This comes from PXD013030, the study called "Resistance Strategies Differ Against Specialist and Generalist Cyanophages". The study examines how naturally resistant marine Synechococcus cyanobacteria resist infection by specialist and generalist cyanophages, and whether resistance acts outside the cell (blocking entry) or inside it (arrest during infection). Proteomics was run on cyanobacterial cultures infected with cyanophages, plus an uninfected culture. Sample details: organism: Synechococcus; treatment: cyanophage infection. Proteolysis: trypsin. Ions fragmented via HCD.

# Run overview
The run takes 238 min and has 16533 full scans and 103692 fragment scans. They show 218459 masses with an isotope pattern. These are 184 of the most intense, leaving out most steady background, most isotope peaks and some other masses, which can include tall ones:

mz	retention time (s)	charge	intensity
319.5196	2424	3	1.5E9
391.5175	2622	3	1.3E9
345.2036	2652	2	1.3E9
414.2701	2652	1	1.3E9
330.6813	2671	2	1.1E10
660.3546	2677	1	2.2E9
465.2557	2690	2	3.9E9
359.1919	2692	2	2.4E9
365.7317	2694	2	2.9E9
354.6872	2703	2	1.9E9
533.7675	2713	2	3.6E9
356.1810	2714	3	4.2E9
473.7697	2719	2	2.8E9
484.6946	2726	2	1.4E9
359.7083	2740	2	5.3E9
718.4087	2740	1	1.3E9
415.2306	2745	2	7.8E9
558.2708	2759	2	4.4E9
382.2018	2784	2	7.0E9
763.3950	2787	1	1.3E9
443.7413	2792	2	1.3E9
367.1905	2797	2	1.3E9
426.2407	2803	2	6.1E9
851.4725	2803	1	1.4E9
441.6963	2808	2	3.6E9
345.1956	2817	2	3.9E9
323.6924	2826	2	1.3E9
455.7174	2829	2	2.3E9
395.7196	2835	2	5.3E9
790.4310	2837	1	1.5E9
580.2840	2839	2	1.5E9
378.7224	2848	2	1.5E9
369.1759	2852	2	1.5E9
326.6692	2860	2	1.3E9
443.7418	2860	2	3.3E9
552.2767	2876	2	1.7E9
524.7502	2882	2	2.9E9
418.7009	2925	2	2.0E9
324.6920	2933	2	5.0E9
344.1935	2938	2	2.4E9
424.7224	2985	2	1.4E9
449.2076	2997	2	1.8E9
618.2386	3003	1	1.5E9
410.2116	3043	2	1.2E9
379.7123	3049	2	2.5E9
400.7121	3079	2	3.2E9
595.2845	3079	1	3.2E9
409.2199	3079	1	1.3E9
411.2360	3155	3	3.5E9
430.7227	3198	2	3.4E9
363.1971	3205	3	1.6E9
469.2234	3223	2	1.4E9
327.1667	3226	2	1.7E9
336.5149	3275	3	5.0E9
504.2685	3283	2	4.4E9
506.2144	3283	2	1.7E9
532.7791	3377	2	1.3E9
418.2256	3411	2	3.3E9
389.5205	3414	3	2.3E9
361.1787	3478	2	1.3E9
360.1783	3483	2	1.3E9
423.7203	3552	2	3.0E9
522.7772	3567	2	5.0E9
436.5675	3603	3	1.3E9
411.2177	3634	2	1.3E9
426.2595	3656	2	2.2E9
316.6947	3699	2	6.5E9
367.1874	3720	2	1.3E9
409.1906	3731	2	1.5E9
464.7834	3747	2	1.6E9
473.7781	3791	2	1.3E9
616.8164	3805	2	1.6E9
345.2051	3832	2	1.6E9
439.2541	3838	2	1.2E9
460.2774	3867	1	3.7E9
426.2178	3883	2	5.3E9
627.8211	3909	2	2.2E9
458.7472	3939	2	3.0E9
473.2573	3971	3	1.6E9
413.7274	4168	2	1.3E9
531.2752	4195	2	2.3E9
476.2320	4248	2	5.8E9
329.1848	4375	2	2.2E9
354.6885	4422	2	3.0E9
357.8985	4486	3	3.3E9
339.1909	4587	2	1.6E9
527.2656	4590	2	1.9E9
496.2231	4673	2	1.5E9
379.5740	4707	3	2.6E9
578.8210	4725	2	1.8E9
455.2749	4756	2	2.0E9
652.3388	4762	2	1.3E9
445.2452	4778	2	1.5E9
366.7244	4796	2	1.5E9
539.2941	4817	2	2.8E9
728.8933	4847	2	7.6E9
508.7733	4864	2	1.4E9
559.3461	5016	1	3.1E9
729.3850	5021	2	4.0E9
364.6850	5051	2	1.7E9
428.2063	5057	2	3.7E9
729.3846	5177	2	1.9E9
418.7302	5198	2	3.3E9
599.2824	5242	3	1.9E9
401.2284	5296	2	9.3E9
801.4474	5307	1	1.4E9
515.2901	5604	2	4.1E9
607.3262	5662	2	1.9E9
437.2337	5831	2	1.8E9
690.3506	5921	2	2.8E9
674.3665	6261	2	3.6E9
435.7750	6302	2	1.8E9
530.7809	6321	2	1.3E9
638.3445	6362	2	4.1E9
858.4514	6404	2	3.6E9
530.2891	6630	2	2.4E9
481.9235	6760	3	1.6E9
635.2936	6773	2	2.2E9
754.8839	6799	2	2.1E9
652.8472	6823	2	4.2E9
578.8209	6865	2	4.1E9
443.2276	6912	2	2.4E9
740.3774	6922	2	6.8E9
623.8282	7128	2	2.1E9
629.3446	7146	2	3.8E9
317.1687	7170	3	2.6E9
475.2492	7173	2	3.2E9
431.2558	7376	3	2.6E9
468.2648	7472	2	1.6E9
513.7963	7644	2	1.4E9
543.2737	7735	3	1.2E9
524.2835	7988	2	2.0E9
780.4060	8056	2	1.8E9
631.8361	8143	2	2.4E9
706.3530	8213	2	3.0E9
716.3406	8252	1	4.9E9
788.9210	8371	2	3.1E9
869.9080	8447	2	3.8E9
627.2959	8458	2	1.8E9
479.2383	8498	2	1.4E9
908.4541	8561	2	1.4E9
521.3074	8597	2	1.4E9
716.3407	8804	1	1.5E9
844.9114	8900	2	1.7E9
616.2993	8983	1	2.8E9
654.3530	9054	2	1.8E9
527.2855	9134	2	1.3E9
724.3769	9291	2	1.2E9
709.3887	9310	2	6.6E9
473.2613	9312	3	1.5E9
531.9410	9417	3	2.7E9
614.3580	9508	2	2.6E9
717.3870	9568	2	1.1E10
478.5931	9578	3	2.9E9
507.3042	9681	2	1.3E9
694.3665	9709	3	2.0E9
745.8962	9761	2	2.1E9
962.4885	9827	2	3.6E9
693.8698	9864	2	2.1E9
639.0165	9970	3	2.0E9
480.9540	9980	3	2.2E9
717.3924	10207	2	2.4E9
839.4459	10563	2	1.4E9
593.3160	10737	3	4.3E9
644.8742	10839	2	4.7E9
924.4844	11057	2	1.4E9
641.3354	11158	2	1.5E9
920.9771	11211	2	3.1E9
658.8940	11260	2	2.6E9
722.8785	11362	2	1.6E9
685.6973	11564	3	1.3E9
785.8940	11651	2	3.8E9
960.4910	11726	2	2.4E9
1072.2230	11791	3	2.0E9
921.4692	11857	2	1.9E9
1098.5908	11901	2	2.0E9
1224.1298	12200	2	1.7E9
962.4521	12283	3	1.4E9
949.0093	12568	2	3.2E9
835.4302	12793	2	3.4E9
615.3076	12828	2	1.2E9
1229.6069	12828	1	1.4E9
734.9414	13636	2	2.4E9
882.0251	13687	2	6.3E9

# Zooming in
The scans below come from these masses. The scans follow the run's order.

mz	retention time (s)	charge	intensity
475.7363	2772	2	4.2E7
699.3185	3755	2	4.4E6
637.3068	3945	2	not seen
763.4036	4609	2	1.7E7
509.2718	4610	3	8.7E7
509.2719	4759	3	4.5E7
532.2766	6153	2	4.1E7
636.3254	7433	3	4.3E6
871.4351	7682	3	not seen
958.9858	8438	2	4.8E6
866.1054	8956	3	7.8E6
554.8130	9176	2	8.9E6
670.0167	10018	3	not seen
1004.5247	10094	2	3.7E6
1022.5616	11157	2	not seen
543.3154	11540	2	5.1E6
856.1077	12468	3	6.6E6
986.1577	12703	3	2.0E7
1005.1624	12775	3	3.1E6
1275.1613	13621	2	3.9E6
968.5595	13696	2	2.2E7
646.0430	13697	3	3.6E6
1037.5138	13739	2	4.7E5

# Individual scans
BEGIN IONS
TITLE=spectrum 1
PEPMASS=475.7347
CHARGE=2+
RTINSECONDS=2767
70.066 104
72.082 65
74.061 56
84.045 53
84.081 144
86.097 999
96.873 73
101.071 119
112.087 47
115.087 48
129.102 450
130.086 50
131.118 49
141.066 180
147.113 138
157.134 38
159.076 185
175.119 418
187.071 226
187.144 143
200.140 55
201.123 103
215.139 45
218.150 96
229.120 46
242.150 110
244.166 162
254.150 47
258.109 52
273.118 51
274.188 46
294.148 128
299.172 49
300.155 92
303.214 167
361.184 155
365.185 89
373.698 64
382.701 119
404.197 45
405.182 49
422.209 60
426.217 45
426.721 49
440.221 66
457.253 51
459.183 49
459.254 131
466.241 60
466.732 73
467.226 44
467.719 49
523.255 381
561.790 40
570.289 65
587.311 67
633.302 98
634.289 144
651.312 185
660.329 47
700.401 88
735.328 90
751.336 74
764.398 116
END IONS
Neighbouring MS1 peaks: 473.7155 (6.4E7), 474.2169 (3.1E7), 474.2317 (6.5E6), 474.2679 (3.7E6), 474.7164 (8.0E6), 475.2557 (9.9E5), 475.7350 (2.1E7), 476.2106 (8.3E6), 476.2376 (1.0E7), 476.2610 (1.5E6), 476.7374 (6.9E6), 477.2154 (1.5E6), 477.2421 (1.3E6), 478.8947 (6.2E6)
Rank 1: ADLQTQM[+15.9949]K, 99%
Fragment assignments:
74.061	immonium T
84.045	immonium Q-NH3
84.081	immonium K-NH3
86.097	immonium L/I
101.071	immonium Q
129.102	y1-H2O
130.086	y1-NH3
147.113	y1
159.076	a2
187.071	b2
201.123	DL-CO internal
229.120	DL internal
242.150	LQ internal
294.148	y2
300.155	b3
373.698	y6-H2O++
382.701	y6++
404.197	y3-H2O
405.182	y3-NH3
422.209	y3
459.254	y4-CH4SO
466.732	precursor-H2O++
467.226	precursor-NH3++
523.255	y4
587.311	y5-CH4SO
633.302	y5-H2O
634.289	y5-NH3
651.312	y5
700.401	y6-CH4SO
764.398	y6

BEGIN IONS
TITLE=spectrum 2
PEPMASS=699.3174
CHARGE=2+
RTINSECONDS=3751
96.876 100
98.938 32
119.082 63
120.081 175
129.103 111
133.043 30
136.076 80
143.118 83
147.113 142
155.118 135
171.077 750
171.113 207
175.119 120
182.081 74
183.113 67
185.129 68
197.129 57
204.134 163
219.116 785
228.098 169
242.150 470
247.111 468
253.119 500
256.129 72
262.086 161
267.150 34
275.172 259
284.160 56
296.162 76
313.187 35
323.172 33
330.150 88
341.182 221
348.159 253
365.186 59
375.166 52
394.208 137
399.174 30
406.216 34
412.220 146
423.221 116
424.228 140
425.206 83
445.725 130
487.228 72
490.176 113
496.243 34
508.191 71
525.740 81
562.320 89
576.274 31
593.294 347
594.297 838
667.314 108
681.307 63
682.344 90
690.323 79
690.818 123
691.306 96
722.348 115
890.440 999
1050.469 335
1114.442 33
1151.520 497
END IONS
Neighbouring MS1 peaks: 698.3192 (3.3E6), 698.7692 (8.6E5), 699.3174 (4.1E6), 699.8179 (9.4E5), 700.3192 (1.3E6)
Rank 1: M[+15.9949]VTC[+57.0215]PAC[+57.0215]GTASVK, 99%
Fragment assignments:
129.103	y1-H2O
133.043	immonium C(cam)
147.113	y1
183.113	b2-CH4SO
219.116	a2
247.111	b2
284.160	b3-CH4SO
330.150	b3-H2O
348.159	b3
445.725	y9++
490.176	b4-H2O
508.191	b4
525.740	y10++
562.320	y6
667.314	precursor-CH4SO++
722.348	y7
890.440	y9
1050.469	y10
1151.520	y11

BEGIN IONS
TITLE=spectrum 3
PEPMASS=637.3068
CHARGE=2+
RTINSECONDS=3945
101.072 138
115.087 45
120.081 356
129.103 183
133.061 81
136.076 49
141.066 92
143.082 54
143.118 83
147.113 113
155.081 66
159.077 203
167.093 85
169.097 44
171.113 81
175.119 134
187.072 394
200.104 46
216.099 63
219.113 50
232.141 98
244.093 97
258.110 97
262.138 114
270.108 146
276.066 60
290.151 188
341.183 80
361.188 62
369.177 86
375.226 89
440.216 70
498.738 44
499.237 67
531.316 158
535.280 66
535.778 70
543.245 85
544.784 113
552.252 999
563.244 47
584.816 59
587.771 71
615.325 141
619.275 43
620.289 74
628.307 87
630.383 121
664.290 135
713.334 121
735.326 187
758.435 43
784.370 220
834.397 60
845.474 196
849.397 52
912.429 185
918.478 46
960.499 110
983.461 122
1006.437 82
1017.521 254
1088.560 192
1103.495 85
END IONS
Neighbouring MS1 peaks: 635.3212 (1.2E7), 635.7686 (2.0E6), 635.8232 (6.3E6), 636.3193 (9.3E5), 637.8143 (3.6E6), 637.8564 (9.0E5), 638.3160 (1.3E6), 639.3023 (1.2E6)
Rank 1: VAPGDVATESDGR, 99%
Fragment assignments:
143.118	a2
171.113	b2
175.119	y1
232.141	y2
270.108	PGD internal
369.177	PGDV internal
440.216	b5
543.245	y11-H2O++
552.252	y11++
563.244	y5
587.771	y12++
664.290	y6
735.326	y7
834.397	y8
1006.437	y10
1103.495	y11

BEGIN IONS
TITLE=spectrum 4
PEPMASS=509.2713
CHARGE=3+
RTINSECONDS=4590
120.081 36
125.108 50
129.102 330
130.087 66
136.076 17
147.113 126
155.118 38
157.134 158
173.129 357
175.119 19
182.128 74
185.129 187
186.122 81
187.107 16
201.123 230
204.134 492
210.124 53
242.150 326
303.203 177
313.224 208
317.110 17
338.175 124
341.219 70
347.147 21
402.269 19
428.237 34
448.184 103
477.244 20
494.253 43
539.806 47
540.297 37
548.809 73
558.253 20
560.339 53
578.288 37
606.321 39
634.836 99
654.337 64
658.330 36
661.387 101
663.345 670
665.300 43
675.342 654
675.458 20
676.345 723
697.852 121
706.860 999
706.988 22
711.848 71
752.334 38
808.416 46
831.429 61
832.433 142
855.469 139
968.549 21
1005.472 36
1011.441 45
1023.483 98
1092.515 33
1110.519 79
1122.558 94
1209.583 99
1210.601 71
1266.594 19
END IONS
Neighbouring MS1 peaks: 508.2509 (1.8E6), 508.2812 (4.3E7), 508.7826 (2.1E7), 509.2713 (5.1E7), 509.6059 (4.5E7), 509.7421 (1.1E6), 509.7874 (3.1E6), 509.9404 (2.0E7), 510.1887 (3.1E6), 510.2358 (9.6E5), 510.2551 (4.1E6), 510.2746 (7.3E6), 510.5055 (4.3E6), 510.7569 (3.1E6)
Rank 1: LSGGDQLH[+57.0215]TGTVVGK, 90%
Fragment assignments:
129.102	y1-H2O
130.087	y1-NH3
147.113	y1
173.129	a2
186.122	y2-H2O
187.107	y2-NH3
201.123	b2
204.134	y2
242.150	QL internal
303.203	y3
317.110	SGGD internal
402.269	y4
428.237	y8++
539.806	y10-H2O++
540.297	y10-NH3++
548.809	y10++
558.253	b6
560.339	y6
606.321	y11++
634.836	y12++
654.337	y13-H2O++
661.387	y7
663.345	y13++
697.852	y14-H2O++
706.860	y14++
855.469	y8
968.549	y9
1005.472	b10-H2O
1023.483	b10

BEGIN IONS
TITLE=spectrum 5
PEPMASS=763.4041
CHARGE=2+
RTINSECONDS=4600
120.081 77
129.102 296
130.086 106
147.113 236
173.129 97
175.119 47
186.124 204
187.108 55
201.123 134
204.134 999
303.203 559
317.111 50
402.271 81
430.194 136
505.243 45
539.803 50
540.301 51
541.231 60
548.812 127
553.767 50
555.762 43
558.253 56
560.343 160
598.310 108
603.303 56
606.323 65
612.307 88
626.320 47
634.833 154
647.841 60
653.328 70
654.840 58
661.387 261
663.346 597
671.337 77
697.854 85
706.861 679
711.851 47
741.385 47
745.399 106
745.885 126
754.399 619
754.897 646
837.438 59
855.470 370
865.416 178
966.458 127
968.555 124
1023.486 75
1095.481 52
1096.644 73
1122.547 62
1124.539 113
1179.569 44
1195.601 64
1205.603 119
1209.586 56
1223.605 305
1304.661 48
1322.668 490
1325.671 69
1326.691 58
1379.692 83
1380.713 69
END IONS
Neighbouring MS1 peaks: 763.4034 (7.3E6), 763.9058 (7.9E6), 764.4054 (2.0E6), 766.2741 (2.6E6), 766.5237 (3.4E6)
The same neutral mass as scan 4, in a different charge state and at about the same time. The peaks in common include that scan's y7, y8, y9, y10++, y11++, y12++, y13++ and y14++.
Rank 1: LSGGDQLH[+57.0215]TGTVVGK, 90%
Fragment assignments:
129.102	y1-H2O
130.086	y1-NH3
147.113	y1
173.129	a2
186.124	y2-H2O
187.108	y2-NH3
201.123	b2
204.134	y2
303.203	y3
317.111	SGGD internal
402.271	y4
430.194	b5
539.803	y10-H2O++
540.301	y10-NH3++
541.231	b6-NH3
548.812	y10++
553.767	b11-H2O++
558.253	b6
560.343	y6
603.303	b12-H2O++
606.323	y11++
612.307	b12++
626.320	y12-NH3++
634.833	y12++
653.328	b7-H2O
661.387	y7
663.346	y13++
671.337	b7
697.854	y14-H2O++
706.861	y14++
754.399	precursor-H2O++
754.897	precursor-NH3++
855.470	y8
865.416	b8
966.458	b9
968.555	y9
1023.486	b10
1124.539	b11
1195.601	a12
1205.603	b12-H2O
1223.605	b12
1304.661	b13-H2O
1322.668	b13
1325.671	y13
1379.692	b14

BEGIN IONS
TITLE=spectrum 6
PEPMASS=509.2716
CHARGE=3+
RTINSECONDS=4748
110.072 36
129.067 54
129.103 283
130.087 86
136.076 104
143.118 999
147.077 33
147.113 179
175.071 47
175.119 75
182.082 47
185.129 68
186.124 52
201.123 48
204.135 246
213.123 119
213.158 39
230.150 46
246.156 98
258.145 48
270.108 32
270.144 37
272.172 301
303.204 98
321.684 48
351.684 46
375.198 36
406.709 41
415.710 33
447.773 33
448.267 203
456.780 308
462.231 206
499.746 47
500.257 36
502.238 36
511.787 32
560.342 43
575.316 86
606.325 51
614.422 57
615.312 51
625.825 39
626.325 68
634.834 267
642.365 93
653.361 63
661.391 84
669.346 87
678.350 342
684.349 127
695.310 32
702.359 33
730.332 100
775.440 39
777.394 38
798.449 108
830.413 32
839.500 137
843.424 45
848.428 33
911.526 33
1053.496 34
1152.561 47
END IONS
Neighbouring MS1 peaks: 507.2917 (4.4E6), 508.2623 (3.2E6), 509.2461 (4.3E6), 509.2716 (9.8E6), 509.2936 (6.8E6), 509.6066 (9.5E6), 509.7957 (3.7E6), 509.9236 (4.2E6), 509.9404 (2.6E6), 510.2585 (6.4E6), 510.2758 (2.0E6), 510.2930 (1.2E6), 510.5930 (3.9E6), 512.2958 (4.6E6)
Same neutral mass as scan 5, in a different charge state, but 2 min later. A modification may sit on another residue here, which would move the fragments between the two sites. Recurring here: scan 5's y1, y2, y3, y6 and y7.
Rank 1: [+57.0215]-LSGGDQLHTGTVVGK, 75% / none of these, 25%
Fragment assignments:
110.072	immonium H
129.103	y1-H2O
130.087	y1-NH3
143.118	a1
147.113	y1
186.124	y2-H2O
201.123	TV internal
204.135	y2
230.150	a2
258.145	b2
303.204	y3
511.787	y10-NH3++
560.342	y6
606.325	y12++
625.825	y13-H2O++
626.325	y13-NH3++
634.834	y13++
661.391	y7
669.346	y14-H2O++
678.350	y14++
798.449	y8
911.526	y9

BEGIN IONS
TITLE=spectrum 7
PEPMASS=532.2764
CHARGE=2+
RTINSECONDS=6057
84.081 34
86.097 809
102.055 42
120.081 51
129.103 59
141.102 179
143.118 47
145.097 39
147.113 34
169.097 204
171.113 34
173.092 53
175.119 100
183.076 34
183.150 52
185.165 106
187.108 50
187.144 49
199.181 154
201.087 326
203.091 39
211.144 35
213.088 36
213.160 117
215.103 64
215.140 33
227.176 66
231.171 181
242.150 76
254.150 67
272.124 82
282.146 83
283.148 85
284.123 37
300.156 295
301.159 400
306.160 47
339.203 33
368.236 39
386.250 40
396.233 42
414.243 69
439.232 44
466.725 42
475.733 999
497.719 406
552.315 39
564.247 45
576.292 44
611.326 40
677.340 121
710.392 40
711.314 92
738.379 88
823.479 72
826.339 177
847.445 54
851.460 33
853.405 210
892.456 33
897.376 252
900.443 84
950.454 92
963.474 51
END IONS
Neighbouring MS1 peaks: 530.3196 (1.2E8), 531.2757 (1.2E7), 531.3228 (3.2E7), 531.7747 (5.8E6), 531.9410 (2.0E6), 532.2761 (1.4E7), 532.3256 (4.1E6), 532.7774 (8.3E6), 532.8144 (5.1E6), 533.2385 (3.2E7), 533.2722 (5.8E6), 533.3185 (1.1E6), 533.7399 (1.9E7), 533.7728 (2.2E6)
Rank 1: IPN[+0.9840]GELYTR, 99%
Fragment assignments:
86.097	immonium L/I
102.055	immonium E
175.119	y1
183.150	a2
211.144	b2
282.146	GEL-H2O internal
300.156	GEL internal
439.232	y3
466.725	y8-H2O++
475.733	y8++
552.315	y4
738.379	y6
853.405	y7
950.454	y8

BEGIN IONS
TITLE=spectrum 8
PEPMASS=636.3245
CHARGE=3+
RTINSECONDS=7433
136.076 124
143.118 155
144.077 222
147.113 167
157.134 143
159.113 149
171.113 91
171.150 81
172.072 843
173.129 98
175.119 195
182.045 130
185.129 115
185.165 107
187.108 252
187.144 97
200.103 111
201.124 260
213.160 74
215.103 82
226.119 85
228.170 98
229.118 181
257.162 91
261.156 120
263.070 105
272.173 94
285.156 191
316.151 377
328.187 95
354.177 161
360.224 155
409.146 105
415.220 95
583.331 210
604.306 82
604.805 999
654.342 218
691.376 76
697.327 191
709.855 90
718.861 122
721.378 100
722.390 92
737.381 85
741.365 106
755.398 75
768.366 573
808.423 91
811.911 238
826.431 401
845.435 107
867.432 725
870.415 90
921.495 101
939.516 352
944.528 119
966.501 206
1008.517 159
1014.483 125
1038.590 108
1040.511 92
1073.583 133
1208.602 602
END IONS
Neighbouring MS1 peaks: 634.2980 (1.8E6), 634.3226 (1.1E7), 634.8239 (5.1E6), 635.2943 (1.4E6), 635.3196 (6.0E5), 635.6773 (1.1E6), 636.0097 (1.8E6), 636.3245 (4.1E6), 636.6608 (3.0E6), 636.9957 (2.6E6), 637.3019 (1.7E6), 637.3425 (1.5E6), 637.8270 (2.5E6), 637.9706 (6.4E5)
Rank 1: [+57.0215]-GGISVEVPAGLEHNQSQK, 70% / none of these, 30%
Fragment assignments:
144.077	a2
147.113	y1
172.072	b2
226.119	PAG internal
257.162	a3
285.156	b3
316.151	SVE internal
328.187	VEV internal
354.177	b4-H2O
415.220	SVEV internal
604.306	y5
604.805	y11++
654.342	y12++
709.855	y13-H2O++
718.861	y13++
741.365	y6
811.911	y15++
870.415	y7
1040.511	y9
1208.602	y11

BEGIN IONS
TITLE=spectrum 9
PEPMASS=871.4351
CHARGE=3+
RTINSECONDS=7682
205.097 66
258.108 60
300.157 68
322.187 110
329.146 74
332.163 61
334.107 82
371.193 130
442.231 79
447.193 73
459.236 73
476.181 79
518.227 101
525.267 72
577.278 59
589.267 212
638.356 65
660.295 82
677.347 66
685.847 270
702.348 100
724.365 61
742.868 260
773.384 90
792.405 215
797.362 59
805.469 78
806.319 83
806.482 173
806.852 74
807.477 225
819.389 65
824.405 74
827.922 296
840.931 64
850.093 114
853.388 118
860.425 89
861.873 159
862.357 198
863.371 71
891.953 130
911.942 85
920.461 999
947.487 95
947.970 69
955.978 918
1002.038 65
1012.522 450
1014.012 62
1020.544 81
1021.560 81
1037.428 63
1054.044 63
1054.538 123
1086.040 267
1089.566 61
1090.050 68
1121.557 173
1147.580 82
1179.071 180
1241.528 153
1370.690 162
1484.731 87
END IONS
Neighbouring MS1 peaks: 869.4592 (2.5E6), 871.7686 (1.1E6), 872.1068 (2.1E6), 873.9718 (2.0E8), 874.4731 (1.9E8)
Rank 1: AALDAM[+15.9949]LAGQAVNPEQRPSVGC[+57.0215]NVK, 99%
Fragment assignments:
258.108	EQ internal
300.157	ALD internal
332.163	AM[+15.9949]L internal
334.107	DAM[+15.9949] internal
371.193	b4
442.231	b5
447.193	LDAM[+15.9949] internal
525.267	b6-CH4SO
577.278	y5
589.267	b6
638.356	b7-CH4SO
685.847	y12++
702.348	b7
742.868	y13++
773.384	b8
792.405	y14++
827.922	y15++
860.425	y8
891.953	y16++
911.942	y17-NH3++
920.461	y17++
955.978	y18++
1012.522	y19++
1054.044	y20-CH4SO++
1054.538	y20-CH4SO++ isotope
1086.040	y20++
1089.566	y21-CH4SO++
1121.557	y21++
1179.071	y22++
1370.690	y12
1484.731	y13

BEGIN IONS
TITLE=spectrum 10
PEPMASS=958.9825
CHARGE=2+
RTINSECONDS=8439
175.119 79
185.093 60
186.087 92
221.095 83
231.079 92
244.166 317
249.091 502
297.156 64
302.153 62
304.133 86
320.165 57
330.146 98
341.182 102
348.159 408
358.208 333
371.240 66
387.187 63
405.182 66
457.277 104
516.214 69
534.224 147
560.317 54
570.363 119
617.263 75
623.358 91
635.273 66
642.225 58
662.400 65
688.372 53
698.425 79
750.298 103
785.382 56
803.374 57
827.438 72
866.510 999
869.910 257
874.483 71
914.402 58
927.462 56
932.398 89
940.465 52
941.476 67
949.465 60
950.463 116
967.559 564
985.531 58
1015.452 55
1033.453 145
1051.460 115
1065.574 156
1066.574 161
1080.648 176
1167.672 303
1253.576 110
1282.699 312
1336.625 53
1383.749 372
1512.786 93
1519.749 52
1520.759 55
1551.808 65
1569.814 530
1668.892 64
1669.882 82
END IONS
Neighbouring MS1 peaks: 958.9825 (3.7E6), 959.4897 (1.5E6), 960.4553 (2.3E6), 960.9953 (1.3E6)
Rank 1: M[+15.9949]TVGETDSLTPAQLVNPK, 99%
Fragment assignments:
185.093	b2-CH4SO
221.095	a2
231.079	b2-H2O
244.166	y2
249.091	b2
297.156	PAQ internal
320.165	a3
330.146	b3-H2O
341.182	y3-NH3
348.159	b3
358.208	y3
387.187	TVGE internal
405.182	b4
457.277	y4
516.214	b5-H2O
534.224	b5
570.363	y5
617.263	b6-H2O
635.273	b6
698.425	y6
750.298	b7
866.510	y8
932.398	b9-H2O
967.559	y9
1033.453	b10-H2O
1051.460	b10
1080.648	y10
1167.672	y11
1282.699	y12
1383.749	y13
1512.786	y14
1551.808	y15-H2O
1569.814	y15
1668.892	y16
1669.882	y16 isotope

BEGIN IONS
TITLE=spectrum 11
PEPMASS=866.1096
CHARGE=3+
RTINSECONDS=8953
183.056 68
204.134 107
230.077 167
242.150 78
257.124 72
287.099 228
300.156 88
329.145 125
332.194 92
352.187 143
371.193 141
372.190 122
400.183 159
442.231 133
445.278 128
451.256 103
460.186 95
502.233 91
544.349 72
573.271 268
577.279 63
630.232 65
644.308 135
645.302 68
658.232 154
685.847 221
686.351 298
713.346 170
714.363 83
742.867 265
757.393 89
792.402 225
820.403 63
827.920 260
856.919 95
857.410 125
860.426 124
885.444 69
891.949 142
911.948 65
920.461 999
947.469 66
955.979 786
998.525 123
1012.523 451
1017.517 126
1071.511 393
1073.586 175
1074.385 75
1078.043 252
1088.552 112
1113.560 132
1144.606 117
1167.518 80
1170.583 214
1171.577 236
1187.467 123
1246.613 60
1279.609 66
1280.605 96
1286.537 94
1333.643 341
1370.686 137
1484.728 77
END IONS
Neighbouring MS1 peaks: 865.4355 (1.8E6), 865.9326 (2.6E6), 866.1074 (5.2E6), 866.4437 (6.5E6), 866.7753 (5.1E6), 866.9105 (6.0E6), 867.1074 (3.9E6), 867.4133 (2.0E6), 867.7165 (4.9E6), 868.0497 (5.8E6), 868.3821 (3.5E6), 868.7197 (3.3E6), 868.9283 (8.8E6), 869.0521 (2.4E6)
Against scan 9, this peptide measures about 15.98 Da lighter. The peaks in common include that scan's y13, y13++, y14++, y15++, y16++, y17++, y18++ and y19++. Moved by the same mass, divided by the ion's charge: scan 9's b8 to 757.393, y20++ to 1078.043, y21++ to 1113.560.
Rank 1: AALDAMLAGQAVNPEQRPSVGC[+57.0215]NVK, 99%
Fragment assignments:
242.150	LAG internal
257.124	AGQ internal
300.156	ALD internal
371.193	b4
442.231	b5
573.271	b6
577.279	y5
685.847	y12++
686.351	b7
742.867	y13++
757.393	b8
792.402	y14++
827.920	y15++
860.426	y8
891.949	y16++
911.948	y17-NH3++
920.461	y17++
947.469	y18-NH3++
955.979	y18++
998.525	y9-H2O
1012.523	y19++
1078.043	y20++
1113.560	y21++
1370.686	y12
1484.728	y13

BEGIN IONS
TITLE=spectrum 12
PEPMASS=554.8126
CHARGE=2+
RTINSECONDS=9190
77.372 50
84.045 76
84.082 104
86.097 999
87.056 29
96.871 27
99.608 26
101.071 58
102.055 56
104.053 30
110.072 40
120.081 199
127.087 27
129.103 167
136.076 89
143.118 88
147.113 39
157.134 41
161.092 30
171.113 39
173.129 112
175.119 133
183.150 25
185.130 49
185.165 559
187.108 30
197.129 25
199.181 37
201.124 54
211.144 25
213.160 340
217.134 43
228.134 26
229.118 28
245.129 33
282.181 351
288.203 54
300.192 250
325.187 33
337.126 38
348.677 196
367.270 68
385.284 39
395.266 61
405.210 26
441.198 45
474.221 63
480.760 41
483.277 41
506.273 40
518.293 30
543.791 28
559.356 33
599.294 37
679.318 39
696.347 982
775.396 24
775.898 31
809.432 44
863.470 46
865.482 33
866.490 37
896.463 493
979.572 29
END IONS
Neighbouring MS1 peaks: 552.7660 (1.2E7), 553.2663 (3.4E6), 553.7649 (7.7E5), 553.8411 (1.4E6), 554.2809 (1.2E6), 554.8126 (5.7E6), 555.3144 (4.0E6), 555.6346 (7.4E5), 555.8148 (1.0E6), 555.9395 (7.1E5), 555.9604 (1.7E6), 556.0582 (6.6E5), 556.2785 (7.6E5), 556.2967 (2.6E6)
Rank 1: LVSIPGGFYR, 99%
Fragment assignments:
86.097	immonium L/I
120.081	immonium F
136.076	immonium Y
173.129	SI-CO internal
175.119	y1
183.150	IP-CO internal
185.165	a2
187.108	VS internal
201.124	SI internal
211.144	IP internal
213.160	b2
282.181	b3-H2O
300.192	b3
325.187	IPGG internal
348.677	y6++
395.266	b4-H2O
599.294	y5
679.318	y6-NH3
696.347	y6
809.432	y7
896.463	y8

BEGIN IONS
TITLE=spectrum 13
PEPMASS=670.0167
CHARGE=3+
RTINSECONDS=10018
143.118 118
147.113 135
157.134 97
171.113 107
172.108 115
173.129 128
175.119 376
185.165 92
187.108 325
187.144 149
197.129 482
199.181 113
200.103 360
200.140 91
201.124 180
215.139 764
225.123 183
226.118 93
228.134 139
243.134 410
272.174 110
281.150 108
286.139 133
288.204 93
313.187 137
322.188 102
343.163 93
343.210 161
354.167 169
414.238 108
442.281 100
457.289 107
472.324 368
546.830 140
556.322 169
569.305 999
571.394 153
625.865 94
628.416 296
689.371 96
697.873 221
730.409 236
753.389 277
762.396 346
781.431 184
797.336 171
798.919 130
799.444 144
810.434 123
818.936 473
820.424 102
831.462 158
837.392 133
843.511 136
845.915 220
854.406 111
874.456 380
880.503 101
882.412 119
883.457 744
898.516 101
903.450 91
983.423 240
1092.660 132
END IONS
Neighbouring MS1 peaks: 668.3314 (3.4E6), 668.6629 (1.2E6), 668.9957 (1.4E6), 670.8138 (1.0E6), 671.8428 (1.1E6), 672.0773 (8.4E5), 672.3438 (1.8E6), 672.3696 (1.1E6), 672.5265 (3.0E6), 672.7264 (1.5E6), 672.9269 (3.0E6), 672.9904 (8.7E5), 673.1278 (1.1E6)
Rank 1: EIELEDH[+57.0215]IENTGVALIR, 50% / EIELED[+57.0215]HIENTGVALIR, 10% / EIELEDHIE[+57.0215]NTGVALIR, 10% / none of these, 30%
The peaks do not settle the modification site.
Fragment assignments, taking the likeliest candidate:
143.118	VA-CO internal
171.113	VA internal
175.119	y1
215.139	a2
225.123	b2-H2O
228.134	GVA internal
243.134	b2
288.204	y2
354.167	b3-H2O
472.324	y4
571.394	y5
628.416	y6
697.873	y12++
753.389	y13-H2O++
762.396	y13++
818.936	y14++
843.511	y8
874.456	y15-H2O++
883.457	y15++

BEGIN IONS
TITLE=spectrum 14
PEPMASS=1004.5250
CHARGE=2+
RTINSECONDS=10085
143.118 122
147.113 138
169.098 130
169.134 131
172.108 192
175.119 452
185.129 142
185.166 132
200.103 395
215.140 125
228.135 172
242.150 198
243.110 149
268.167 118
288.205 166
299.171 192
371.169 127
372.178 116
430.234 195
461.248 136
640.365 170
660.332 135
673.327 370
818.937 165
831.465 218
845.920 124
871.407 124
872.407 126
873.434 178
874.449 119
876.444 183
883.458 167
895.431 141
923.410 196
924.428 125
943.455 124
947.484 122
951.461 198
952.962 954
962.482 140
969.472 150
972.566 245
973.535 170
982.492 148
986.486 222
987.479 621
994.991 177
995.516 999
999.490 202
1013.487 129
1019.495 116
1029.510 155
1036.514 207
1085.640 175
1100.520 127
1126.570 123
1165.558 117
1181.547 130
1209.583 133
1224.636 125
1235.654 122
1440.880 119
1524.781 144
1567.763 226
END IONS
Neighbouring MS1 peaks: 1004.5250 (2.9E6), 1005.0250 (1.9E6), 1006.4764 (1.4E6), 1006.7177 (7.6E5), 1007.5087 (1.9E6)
Rank 1: EIELEDH[+57.0215]IENTGVALIR, 70% / none of these, 30%
Fragment assignments:
175.119	y1
215.140	a2
228.135	GVA internal
288.205	y2
372.178	b3
640.365	y11++
818.937	y14++
874.449	y15-H2O++
883.458	y15++
923.410	b7
972.566	y9
995.516	precursor-H2O++
1036.514	b8
1085.640	y10
1165.558	b9

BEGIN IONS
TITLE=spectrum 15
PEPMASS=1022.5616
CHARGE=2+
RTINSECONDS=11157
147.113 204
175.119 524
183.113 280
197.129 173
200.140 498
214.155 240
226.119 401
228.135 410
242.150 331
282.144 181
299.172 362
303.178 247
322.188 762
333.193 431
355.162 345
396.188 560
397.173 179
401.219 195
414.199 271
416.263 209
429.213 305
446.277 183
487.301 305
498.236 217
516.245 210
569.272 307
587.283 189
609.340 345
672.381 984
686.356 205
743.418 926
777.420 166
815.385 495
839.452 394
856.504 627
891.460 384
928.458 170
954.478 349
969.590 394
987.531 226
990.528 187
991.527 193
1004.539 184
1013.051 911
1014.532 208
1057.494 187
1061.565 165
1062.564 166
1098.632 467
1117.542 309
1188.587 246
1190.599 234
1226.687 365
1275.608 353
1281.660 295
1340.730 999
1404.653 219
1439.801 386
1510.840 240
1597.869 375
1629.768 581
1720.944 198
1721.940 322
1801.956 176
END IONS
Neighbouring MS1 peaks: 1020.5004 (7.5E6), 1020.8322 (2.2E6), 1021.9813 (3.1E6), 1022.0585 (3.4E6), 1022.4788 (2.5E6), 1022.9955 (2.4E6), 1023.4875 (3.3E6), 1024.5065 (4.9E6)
Rank 1: QLGFSAVNQELLAGQALQR selected as M+1, 99%
Fragment assignments:
175.119	y1
214.155	a2
242.150	b2
282.144	b3-NH3
299.172	b3
303.178	y2
416.263	y3
429.213	b4-NH3
487.301	y4
516.245	b5-NH3
587.283	b6-NH3
672.381	y6
686.356	b7-NH3
743.418	y7
856.504	y8
928.458	b9-NH3
969.590	y9
1013.051	precursor-H2O++
1057.494	b10-NH3
1098.632	y10
1226.687	y11
1340.730	y12
1439.801	y13
1510.840	y14
1597.869	y15
1801.956	y17

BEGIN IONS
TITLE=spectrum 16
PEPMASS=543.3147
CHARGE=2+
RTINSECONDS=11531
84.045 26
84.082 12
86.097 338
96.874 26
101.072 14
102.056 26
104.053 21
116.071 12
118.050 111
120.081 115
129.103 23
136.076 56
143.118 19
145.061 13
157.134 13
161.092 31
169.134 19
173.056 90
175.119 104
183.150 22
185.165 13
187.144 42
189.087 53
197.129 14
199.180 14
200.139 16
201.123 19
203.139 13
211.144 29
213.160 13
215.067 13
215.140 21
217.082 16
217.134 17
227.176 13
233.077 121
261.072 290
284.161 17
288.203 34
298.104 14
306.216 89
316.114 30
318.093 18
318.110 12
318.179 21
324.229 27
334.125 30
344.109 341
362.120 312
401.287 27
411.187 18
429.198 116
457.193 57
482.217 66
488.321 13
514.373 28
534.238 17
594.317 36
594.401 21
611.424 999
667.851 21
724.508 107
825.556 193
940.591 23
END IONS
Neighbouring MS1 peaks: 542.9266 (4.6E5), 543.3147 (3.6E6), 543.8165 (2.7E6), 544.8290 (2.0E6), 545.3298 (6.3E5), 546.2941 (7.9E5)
Rank 1: no confident match

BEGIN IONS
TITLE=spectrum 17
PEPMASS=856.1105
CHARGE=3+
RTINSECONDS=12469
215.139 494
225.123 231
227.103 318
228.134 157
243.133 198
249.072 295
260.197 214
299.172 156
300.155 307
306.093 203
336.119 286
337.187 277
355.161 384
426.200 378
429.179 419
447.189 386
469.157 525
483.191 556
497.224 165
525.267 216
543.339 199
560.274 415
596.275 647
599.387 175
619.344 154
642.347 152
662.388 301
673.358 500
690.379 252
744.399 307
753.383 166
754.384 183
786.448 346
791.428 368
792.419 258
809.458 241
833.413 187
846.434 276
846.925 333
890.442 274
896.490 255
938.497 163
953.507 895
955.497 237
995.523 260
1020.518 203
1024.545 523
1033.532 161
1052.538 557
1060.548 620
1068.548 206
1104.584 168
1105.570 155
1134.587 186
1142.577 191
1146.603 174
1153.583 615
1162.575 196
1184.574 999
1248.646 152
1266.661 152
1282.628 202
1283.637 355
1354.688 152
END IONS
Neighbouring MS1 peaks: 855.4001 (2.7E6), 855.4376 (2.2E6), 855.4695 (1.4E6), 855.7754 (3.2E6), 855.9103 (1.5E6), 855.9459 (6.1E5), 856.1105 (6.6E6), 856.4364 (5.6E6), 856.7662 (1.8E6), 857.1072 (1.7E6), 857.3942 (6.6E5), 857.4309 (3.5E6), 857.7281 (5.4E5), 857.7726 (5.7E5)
Rank 1: LDM[+15.9949]ALLLAPEQAVC[+57.0215]AGSFTTSVVR selected as M+1, 99%
Fragment assignments:
299.172	QAV internal
355.161	PEQ internal
426.200	APEQ internal
429.179	b4-H2O
447.189	b4
525.267	PEQAV internal
560.274	b5
662.388	y6
673.358	b6
786.448	b7
791.428	y7-H2O
792.419	y7-NH3
809.458	y7
890.442	y17++
896.490	y8
953.507	y9
1024.545	y10
1184.574	y11
1283.637	y12
1354.688	y13

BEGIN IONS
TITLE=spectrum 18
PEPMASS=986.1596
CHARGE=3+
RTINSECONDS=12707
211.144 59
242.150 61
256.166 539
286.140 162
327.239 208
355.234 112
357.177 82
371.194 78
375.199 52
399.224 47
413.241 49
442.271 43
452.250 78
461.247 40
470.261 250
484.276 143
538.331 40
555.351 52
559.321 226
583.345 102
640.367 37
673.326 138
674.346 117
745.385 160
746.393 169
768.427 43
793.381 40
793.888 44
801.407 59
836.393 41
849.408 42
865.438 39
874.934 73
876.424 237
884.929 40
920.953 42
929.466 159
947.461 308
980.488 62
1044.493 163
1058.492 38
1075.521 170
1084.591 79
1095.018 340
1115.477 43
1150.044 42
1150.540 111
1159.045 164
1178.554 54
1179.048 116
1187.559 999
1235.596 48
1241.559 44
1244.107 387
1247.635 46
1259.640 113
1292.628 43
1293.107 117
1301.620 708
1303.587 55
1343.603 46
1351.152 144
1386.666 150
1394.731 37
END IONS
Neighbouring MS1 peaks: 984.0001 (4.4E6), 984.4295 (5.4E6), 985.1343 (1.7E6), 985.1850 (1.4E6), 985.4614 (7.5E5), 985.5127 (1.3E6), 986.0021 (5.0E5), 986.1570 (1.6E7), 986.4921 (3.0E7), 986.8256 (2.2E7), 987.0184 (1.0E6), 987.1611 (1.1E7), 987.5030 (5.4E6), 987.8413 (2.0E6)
Rank 1: LAAVDLGQTDDQQRADALQAMADALAER, 90%
Fragment assignments:
242.150	LQ internal
256.166	b3
286.140	AVD internal
327.239	a4
355.234	b4
357.177	AAVD internal
371.194	ADAL internal
375.199	y3
399.224	AVDL internal
452.250	b5-H2O
470.261	b5
555.351	a6
559.321	y5
583.345	b6
640.367	b7
674.346	y6
745.385	y7
768.427	b8
801.407	y15++
849.408	b16++
865.438	y16++
876.424	y8
884.929	b17++
920.953	y17-NH3++
929.466	y17++
947.461	y9
1044.493	y19++
1058.492	y10-NH3
1075.521	y10
1095.018	y20++
1150.044	y21-H2O++
1150.540	y21-NH3++
1159.045	y21++
1178.554	y22-H2O++
1179.048	y22-NH3++
1187.559	y22++
1235.596	y23-NH3++
1244.107	y23++
1259.640	y12
1293.107	y24-NH3++
1301.620	y24++
1351.152	y25++
1386.666	y26++

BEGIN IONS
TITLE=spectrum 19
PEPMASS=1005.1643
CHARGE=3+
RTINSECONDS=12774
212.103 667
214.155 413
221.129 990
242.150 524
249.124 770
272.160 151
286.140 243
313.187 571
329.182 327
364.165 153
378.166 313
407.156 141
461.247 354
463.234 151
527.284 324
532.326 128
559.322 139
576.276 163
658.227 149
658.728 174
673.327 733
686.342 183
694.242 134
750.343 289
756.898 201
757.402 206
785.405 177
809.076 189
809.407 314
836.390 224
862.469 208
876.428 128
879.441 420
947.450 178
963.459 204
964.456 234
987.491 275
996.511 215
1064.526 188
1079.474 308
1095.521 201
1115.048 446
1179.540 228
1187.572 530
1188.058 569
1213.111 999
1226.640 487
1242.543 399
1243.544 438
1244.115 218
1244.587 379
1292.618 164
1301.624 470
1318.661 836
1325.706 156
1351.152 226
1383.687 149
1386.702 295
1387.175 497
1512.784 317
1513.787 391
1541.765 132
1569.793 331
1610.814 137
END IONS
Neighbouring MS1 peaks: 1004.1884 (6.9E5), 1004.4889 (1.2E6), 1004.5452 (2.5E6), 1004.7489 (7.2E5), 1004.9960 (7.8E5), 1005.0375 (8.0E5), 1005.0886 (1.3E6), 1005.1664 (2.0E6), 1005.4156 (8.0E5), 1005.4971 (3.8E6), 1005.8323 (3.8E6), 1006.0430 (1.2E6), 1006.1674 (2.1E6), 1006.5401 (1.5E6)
Rank 1: [+57.0215]-LAAVDLGQTDDQQRADALQAMADALAER, 35% / none of these, 65%
Fragment assignments:
214.155	a2
242.150	b2
313.187	b3
527.284	b5
559.322	y5
876.428	y8
947.450	y9
1187.572	y22++
1244.115	y23++
1292.618	y24-H2O++
1301.624	y24++
1351.152	y25++

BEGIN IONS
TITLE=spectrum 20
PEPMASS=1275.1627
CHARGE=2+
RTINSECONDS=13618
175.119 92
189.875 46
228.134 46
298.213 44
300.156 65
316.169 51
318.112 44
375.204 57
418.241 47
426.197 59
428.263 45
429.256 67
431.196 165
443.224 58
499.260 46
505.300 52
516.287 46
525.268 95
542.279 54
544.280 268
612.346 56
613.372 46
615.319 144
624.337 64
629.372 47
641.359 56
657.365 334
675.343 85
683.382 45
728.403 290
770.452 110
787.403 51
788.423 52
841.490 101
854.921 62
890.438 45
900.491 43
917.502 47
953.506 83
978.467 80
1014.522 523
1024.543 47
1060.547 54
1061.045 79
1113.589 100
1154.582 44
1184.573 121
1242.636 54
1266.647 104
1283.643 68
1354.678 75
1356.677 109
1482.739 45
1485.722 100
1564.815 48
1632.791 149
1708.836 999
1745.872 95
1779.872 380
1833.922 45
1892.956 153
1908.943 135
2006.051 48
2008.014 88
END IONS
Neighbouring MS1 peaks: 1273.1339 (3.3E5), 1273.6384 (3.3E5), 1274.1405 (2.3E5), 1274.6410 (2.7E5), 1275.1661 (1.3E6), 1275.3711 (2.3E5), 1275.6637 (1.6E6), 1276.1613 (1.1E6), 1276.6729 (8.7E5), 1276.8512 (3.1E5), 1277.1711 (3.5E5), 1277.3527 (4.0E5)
Rank 1: LDMALLLAPEQAVC[+57.0215]AGSFTTSVVR, 99%
Fragment assignments:
175.119	y1
298.213	ALL internal
316.169	MAL internal
318.112	DMA internal
426.197	APEQ internal
429.256	MALL internal
431.196	b4
516.287	a5
525.268	PEQAV internal
544.280	b5
629.372	a6
657.365	b6
770.452	b7
841.490	b8
854.921	y16++
890.438	y17++
953.506	y9
1024.543	y10
1184.573	y11
1266.647	precursor-NH3++
1283.643	y12
1354.678	y13
1482.739	y14
1708.836	y16
1779.872	y17
1892.956	y18
2006.051	y19

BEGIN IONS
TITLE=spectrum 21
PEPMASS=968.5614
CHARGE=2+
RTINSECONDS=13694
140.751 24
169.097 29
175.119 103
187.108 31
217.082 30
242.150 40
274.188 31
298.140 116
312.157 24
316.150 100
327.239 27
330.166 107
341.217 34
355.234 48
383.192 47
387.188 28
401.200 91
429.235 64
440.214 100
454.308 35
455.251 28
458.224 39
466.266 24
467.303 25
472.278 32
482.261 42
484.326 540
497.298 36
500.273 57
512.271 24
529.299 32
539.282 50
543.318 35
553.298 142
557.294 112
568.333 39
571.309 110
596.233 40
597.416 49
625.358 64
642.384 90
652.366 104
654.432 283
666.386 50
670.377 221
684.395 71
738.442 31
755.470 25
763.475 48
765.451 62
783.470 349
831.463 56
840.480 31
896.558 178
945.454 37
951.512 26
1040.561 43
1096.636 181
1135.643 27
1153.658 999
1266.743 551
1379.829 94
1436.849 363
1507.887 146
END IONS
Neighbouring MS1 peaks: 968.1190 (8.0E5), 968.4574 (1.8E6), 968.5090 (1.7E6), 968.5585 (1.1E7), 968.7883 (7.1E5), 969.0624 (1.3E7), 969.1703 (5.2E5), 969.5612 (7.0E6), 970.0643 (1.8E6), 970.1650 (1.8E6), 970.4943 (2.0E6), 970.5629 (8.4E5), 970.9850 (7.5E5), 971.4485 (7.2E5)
Rank 1: VSELAGLLGEAIEGLPLVR, 99%
Fragment assignments:
169.097	b2-H2O
175.119	y1
187.108	b2
217.082	SE internal
242.150	LAG internal
274.188	y2
298.140	b3-H2O
312.157	SEL-H2O internal
316.150	b3
330.166	SEL internal
341.217	GLLG internal
355.234	LAGL internal
429.235	b4
467.303	y4-NH3
472.278	a5
482.261	b5-H2O
484.326	y4
500.273	b5
529.299	a6
539.282	b6-H2O
557.294	b6
568.333	y11-H2O++
625.358	y12-NH3++
642.384	a7
652.366	b7-H2O
654.432	y6
670.377	b7
755.470	a8
765.451	b8-H2O
783.470	b8
840.480	b9
896.558	y8
951.512	b10-H2O
1040.561	b11
1096.636	y10
1135.643	b12-H2O
1153.658	b12
1266.743	y12
1379.829	y13
1436.849	y14
1507.887	y15

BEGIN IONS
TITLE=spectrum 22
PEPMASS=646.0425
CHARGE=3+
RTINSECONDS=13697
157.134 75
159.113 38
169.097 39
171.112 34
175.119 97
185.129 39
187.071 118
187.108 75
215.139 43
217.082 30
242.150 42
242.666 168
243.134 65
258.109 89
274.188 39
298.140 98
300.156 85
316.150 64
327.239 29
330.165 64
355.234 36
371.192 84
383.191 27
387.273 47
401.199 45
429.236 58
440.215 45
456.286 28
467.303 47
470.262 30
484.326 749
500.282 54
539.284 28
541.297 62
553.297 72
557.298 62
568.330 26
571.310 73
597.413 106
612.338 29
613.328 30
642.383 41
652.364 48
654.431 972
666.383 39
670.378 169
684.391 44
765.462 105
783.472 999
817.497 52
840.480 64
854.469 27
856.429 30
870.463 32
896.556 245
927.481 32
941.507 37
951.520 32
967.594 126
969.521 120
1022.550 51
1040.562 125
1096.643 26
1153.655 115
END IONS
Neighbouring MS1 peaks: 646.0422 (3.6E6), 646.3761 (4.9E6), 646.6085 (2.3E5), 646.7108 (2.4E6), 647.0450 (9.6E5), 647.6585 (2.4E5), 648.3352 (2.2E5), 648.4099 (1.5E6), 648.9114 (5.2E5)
The same neutral mass as scan 21, at another charge and at about the same time. Shared peaks include scan 21's b11, b12, y1, y2, y4, y6, y8 and y10.
Rank 1: VSELAGLLGEAIEGLPLVR, 99%
Fragment assignments:
157.134	LA-CO internal
159.113	a2
169.097	b2-H2O
171.112	GL internal
175.119	y1
185.129	LA internal
187.071	GE internal
187.108	b2
215.139	EL-CO internal
217.082	SE internal
242.150	LAG internal
242.666	y4++
243.134	EL internal
258.109	GEA internal
274.188	y2
298.140	b3-H2O
300.156	LGE internal
316.150	b3
330.165	SEL internal
355.234	LAGL internal
371.192	ELAG internal
387.273	y3
429.236	b4
467.303	y4-NH3
484.326	y4
539.284	b6-H2O
557.298	b6
568.330	y11-H2O++
597.413	y5
642.383	a7
652.364	b7-H2O
654.431	y6
670.378	b7
783.472	b8
840.480	b9
896.556	y8
951.520	b10-H2O
967.594	y9
969.521	b10
1022.550	b11-H2O
1040.562	b11
1096.643	y10
1153.655	b12

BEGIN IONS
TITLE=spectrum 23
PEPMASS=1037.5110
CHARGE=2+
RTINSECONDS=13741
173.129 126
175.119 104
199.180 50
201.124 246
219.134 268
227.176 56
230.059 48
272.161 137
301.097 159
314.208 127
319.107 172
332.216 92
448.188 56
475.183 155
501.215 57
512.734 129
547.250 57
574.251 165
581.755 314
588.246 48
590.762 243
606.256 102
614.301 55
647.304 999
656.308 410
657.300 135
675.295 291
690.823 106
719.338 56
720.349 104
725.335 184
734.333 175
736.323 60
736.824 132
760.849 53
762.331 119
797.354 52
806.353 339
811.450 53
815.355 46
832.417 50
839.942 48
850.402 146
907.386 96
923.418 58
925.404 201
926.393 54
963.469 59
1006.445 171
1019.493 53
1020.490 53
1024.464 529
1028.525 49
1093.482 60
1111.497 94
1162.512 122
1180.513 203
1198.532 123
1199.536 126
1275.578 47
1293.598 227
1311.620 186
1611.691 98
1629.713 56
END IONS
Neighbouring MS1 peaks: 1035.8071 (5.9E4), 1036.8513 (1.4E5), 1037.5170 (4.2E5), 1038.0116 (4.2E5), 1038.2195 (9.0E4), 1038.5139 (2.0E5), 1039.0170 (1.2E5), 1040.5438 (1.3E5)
Rank 1: TPFDDVSYVSSLC[+57.0215]SALLSL, 98%
Fragment assignments:
201.124	y2-H2O
219.134	y2
272.161	SAL internal
301.097	C[+57.0215]SA-H2O internal
314.208	y3-H2O
319.107	C[+57.0215]SA internal
332.216	y3
448.188	SSLC[+57.0215] internal
475.183	PFDD internal
574.251	PFDDV internal
647.304	a6
675.295	b6
734.333	a7
762.331	b7
907.386	b8-H2O
925.404	b8
1006.445	b9-H2O
1024.464	b9
1093.482	b10-H2O
1111.497	b10
1180.513	b11-H2O
1198.532	b11
1199.536	b11 isotope
1293.598	b12-H2O
1311.620	b12
1611.691	b15-H2O
1629.713	b15

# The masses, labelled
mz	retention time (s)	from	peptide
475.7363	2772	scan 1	ADLQTQM[+15.9949]K
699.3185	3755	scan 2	M[+15.9949]VTC[+57.0215]PAC[+57.0215]GTASVK
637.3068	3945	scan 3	VAPGDVATESDGR
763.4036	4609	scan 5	LSGGDQLH[+57.0215]TGTVVGK
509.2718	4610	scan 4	LSGGDQLH[+57.0215]TGTVVGK
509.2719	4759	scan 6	[+57.0215]-LSGGDQLHTGTVVGK (uncertain)
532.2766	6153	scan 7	IPN[+0.9840]GELYTR
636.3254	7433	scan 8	[+57.0215]-GGISVEVPAGLEHNQSQK (uncertain)
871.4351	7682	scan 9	AALDAM[+15.9949]LAGQAVNPEQRPSVGC[+57.0215]NVK
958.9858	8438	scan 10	M[+15.9949]TVGETDSLTPAQLVNPK
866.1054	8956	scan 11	AALDAMLAGQAVNPEQRPSVGC[+57.0215]NVK
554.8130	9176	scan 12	LVSIPGGFYR
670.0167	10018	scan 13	EIELEDH[+57.0215]IENTGVALIR (uncertain)
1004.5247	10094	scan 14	EIELEDH[+57.0215]IENTGVALIR (uncertain)
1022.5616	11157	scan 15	QLGFSAVNQELLAGQALQR selected as M+1
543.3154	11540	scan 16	unassigned
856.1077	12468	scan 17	LDM[+15.9949]ALLLAPEQAVC[+57.0215]AGSFTTSVVR selected as M+1
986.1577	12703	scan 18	LAAVDLGQTDDQQRADALQAMADALAER
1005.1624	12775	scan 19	[+57.0215]-LAAVDLGQTDDQQRADALQAMADALAER (only a guess)
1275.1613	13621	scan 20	LDMALLLAPEQAVC[+57.0215]AGSFTTSVVR
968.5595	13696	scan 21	VSELAGLLGEAIEGLPLVR
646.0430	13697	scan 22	VSELAGLLGEAIEGLPLVR
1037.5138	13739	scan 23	TPFDDVSYVSSLC[+57.0215]SALLSL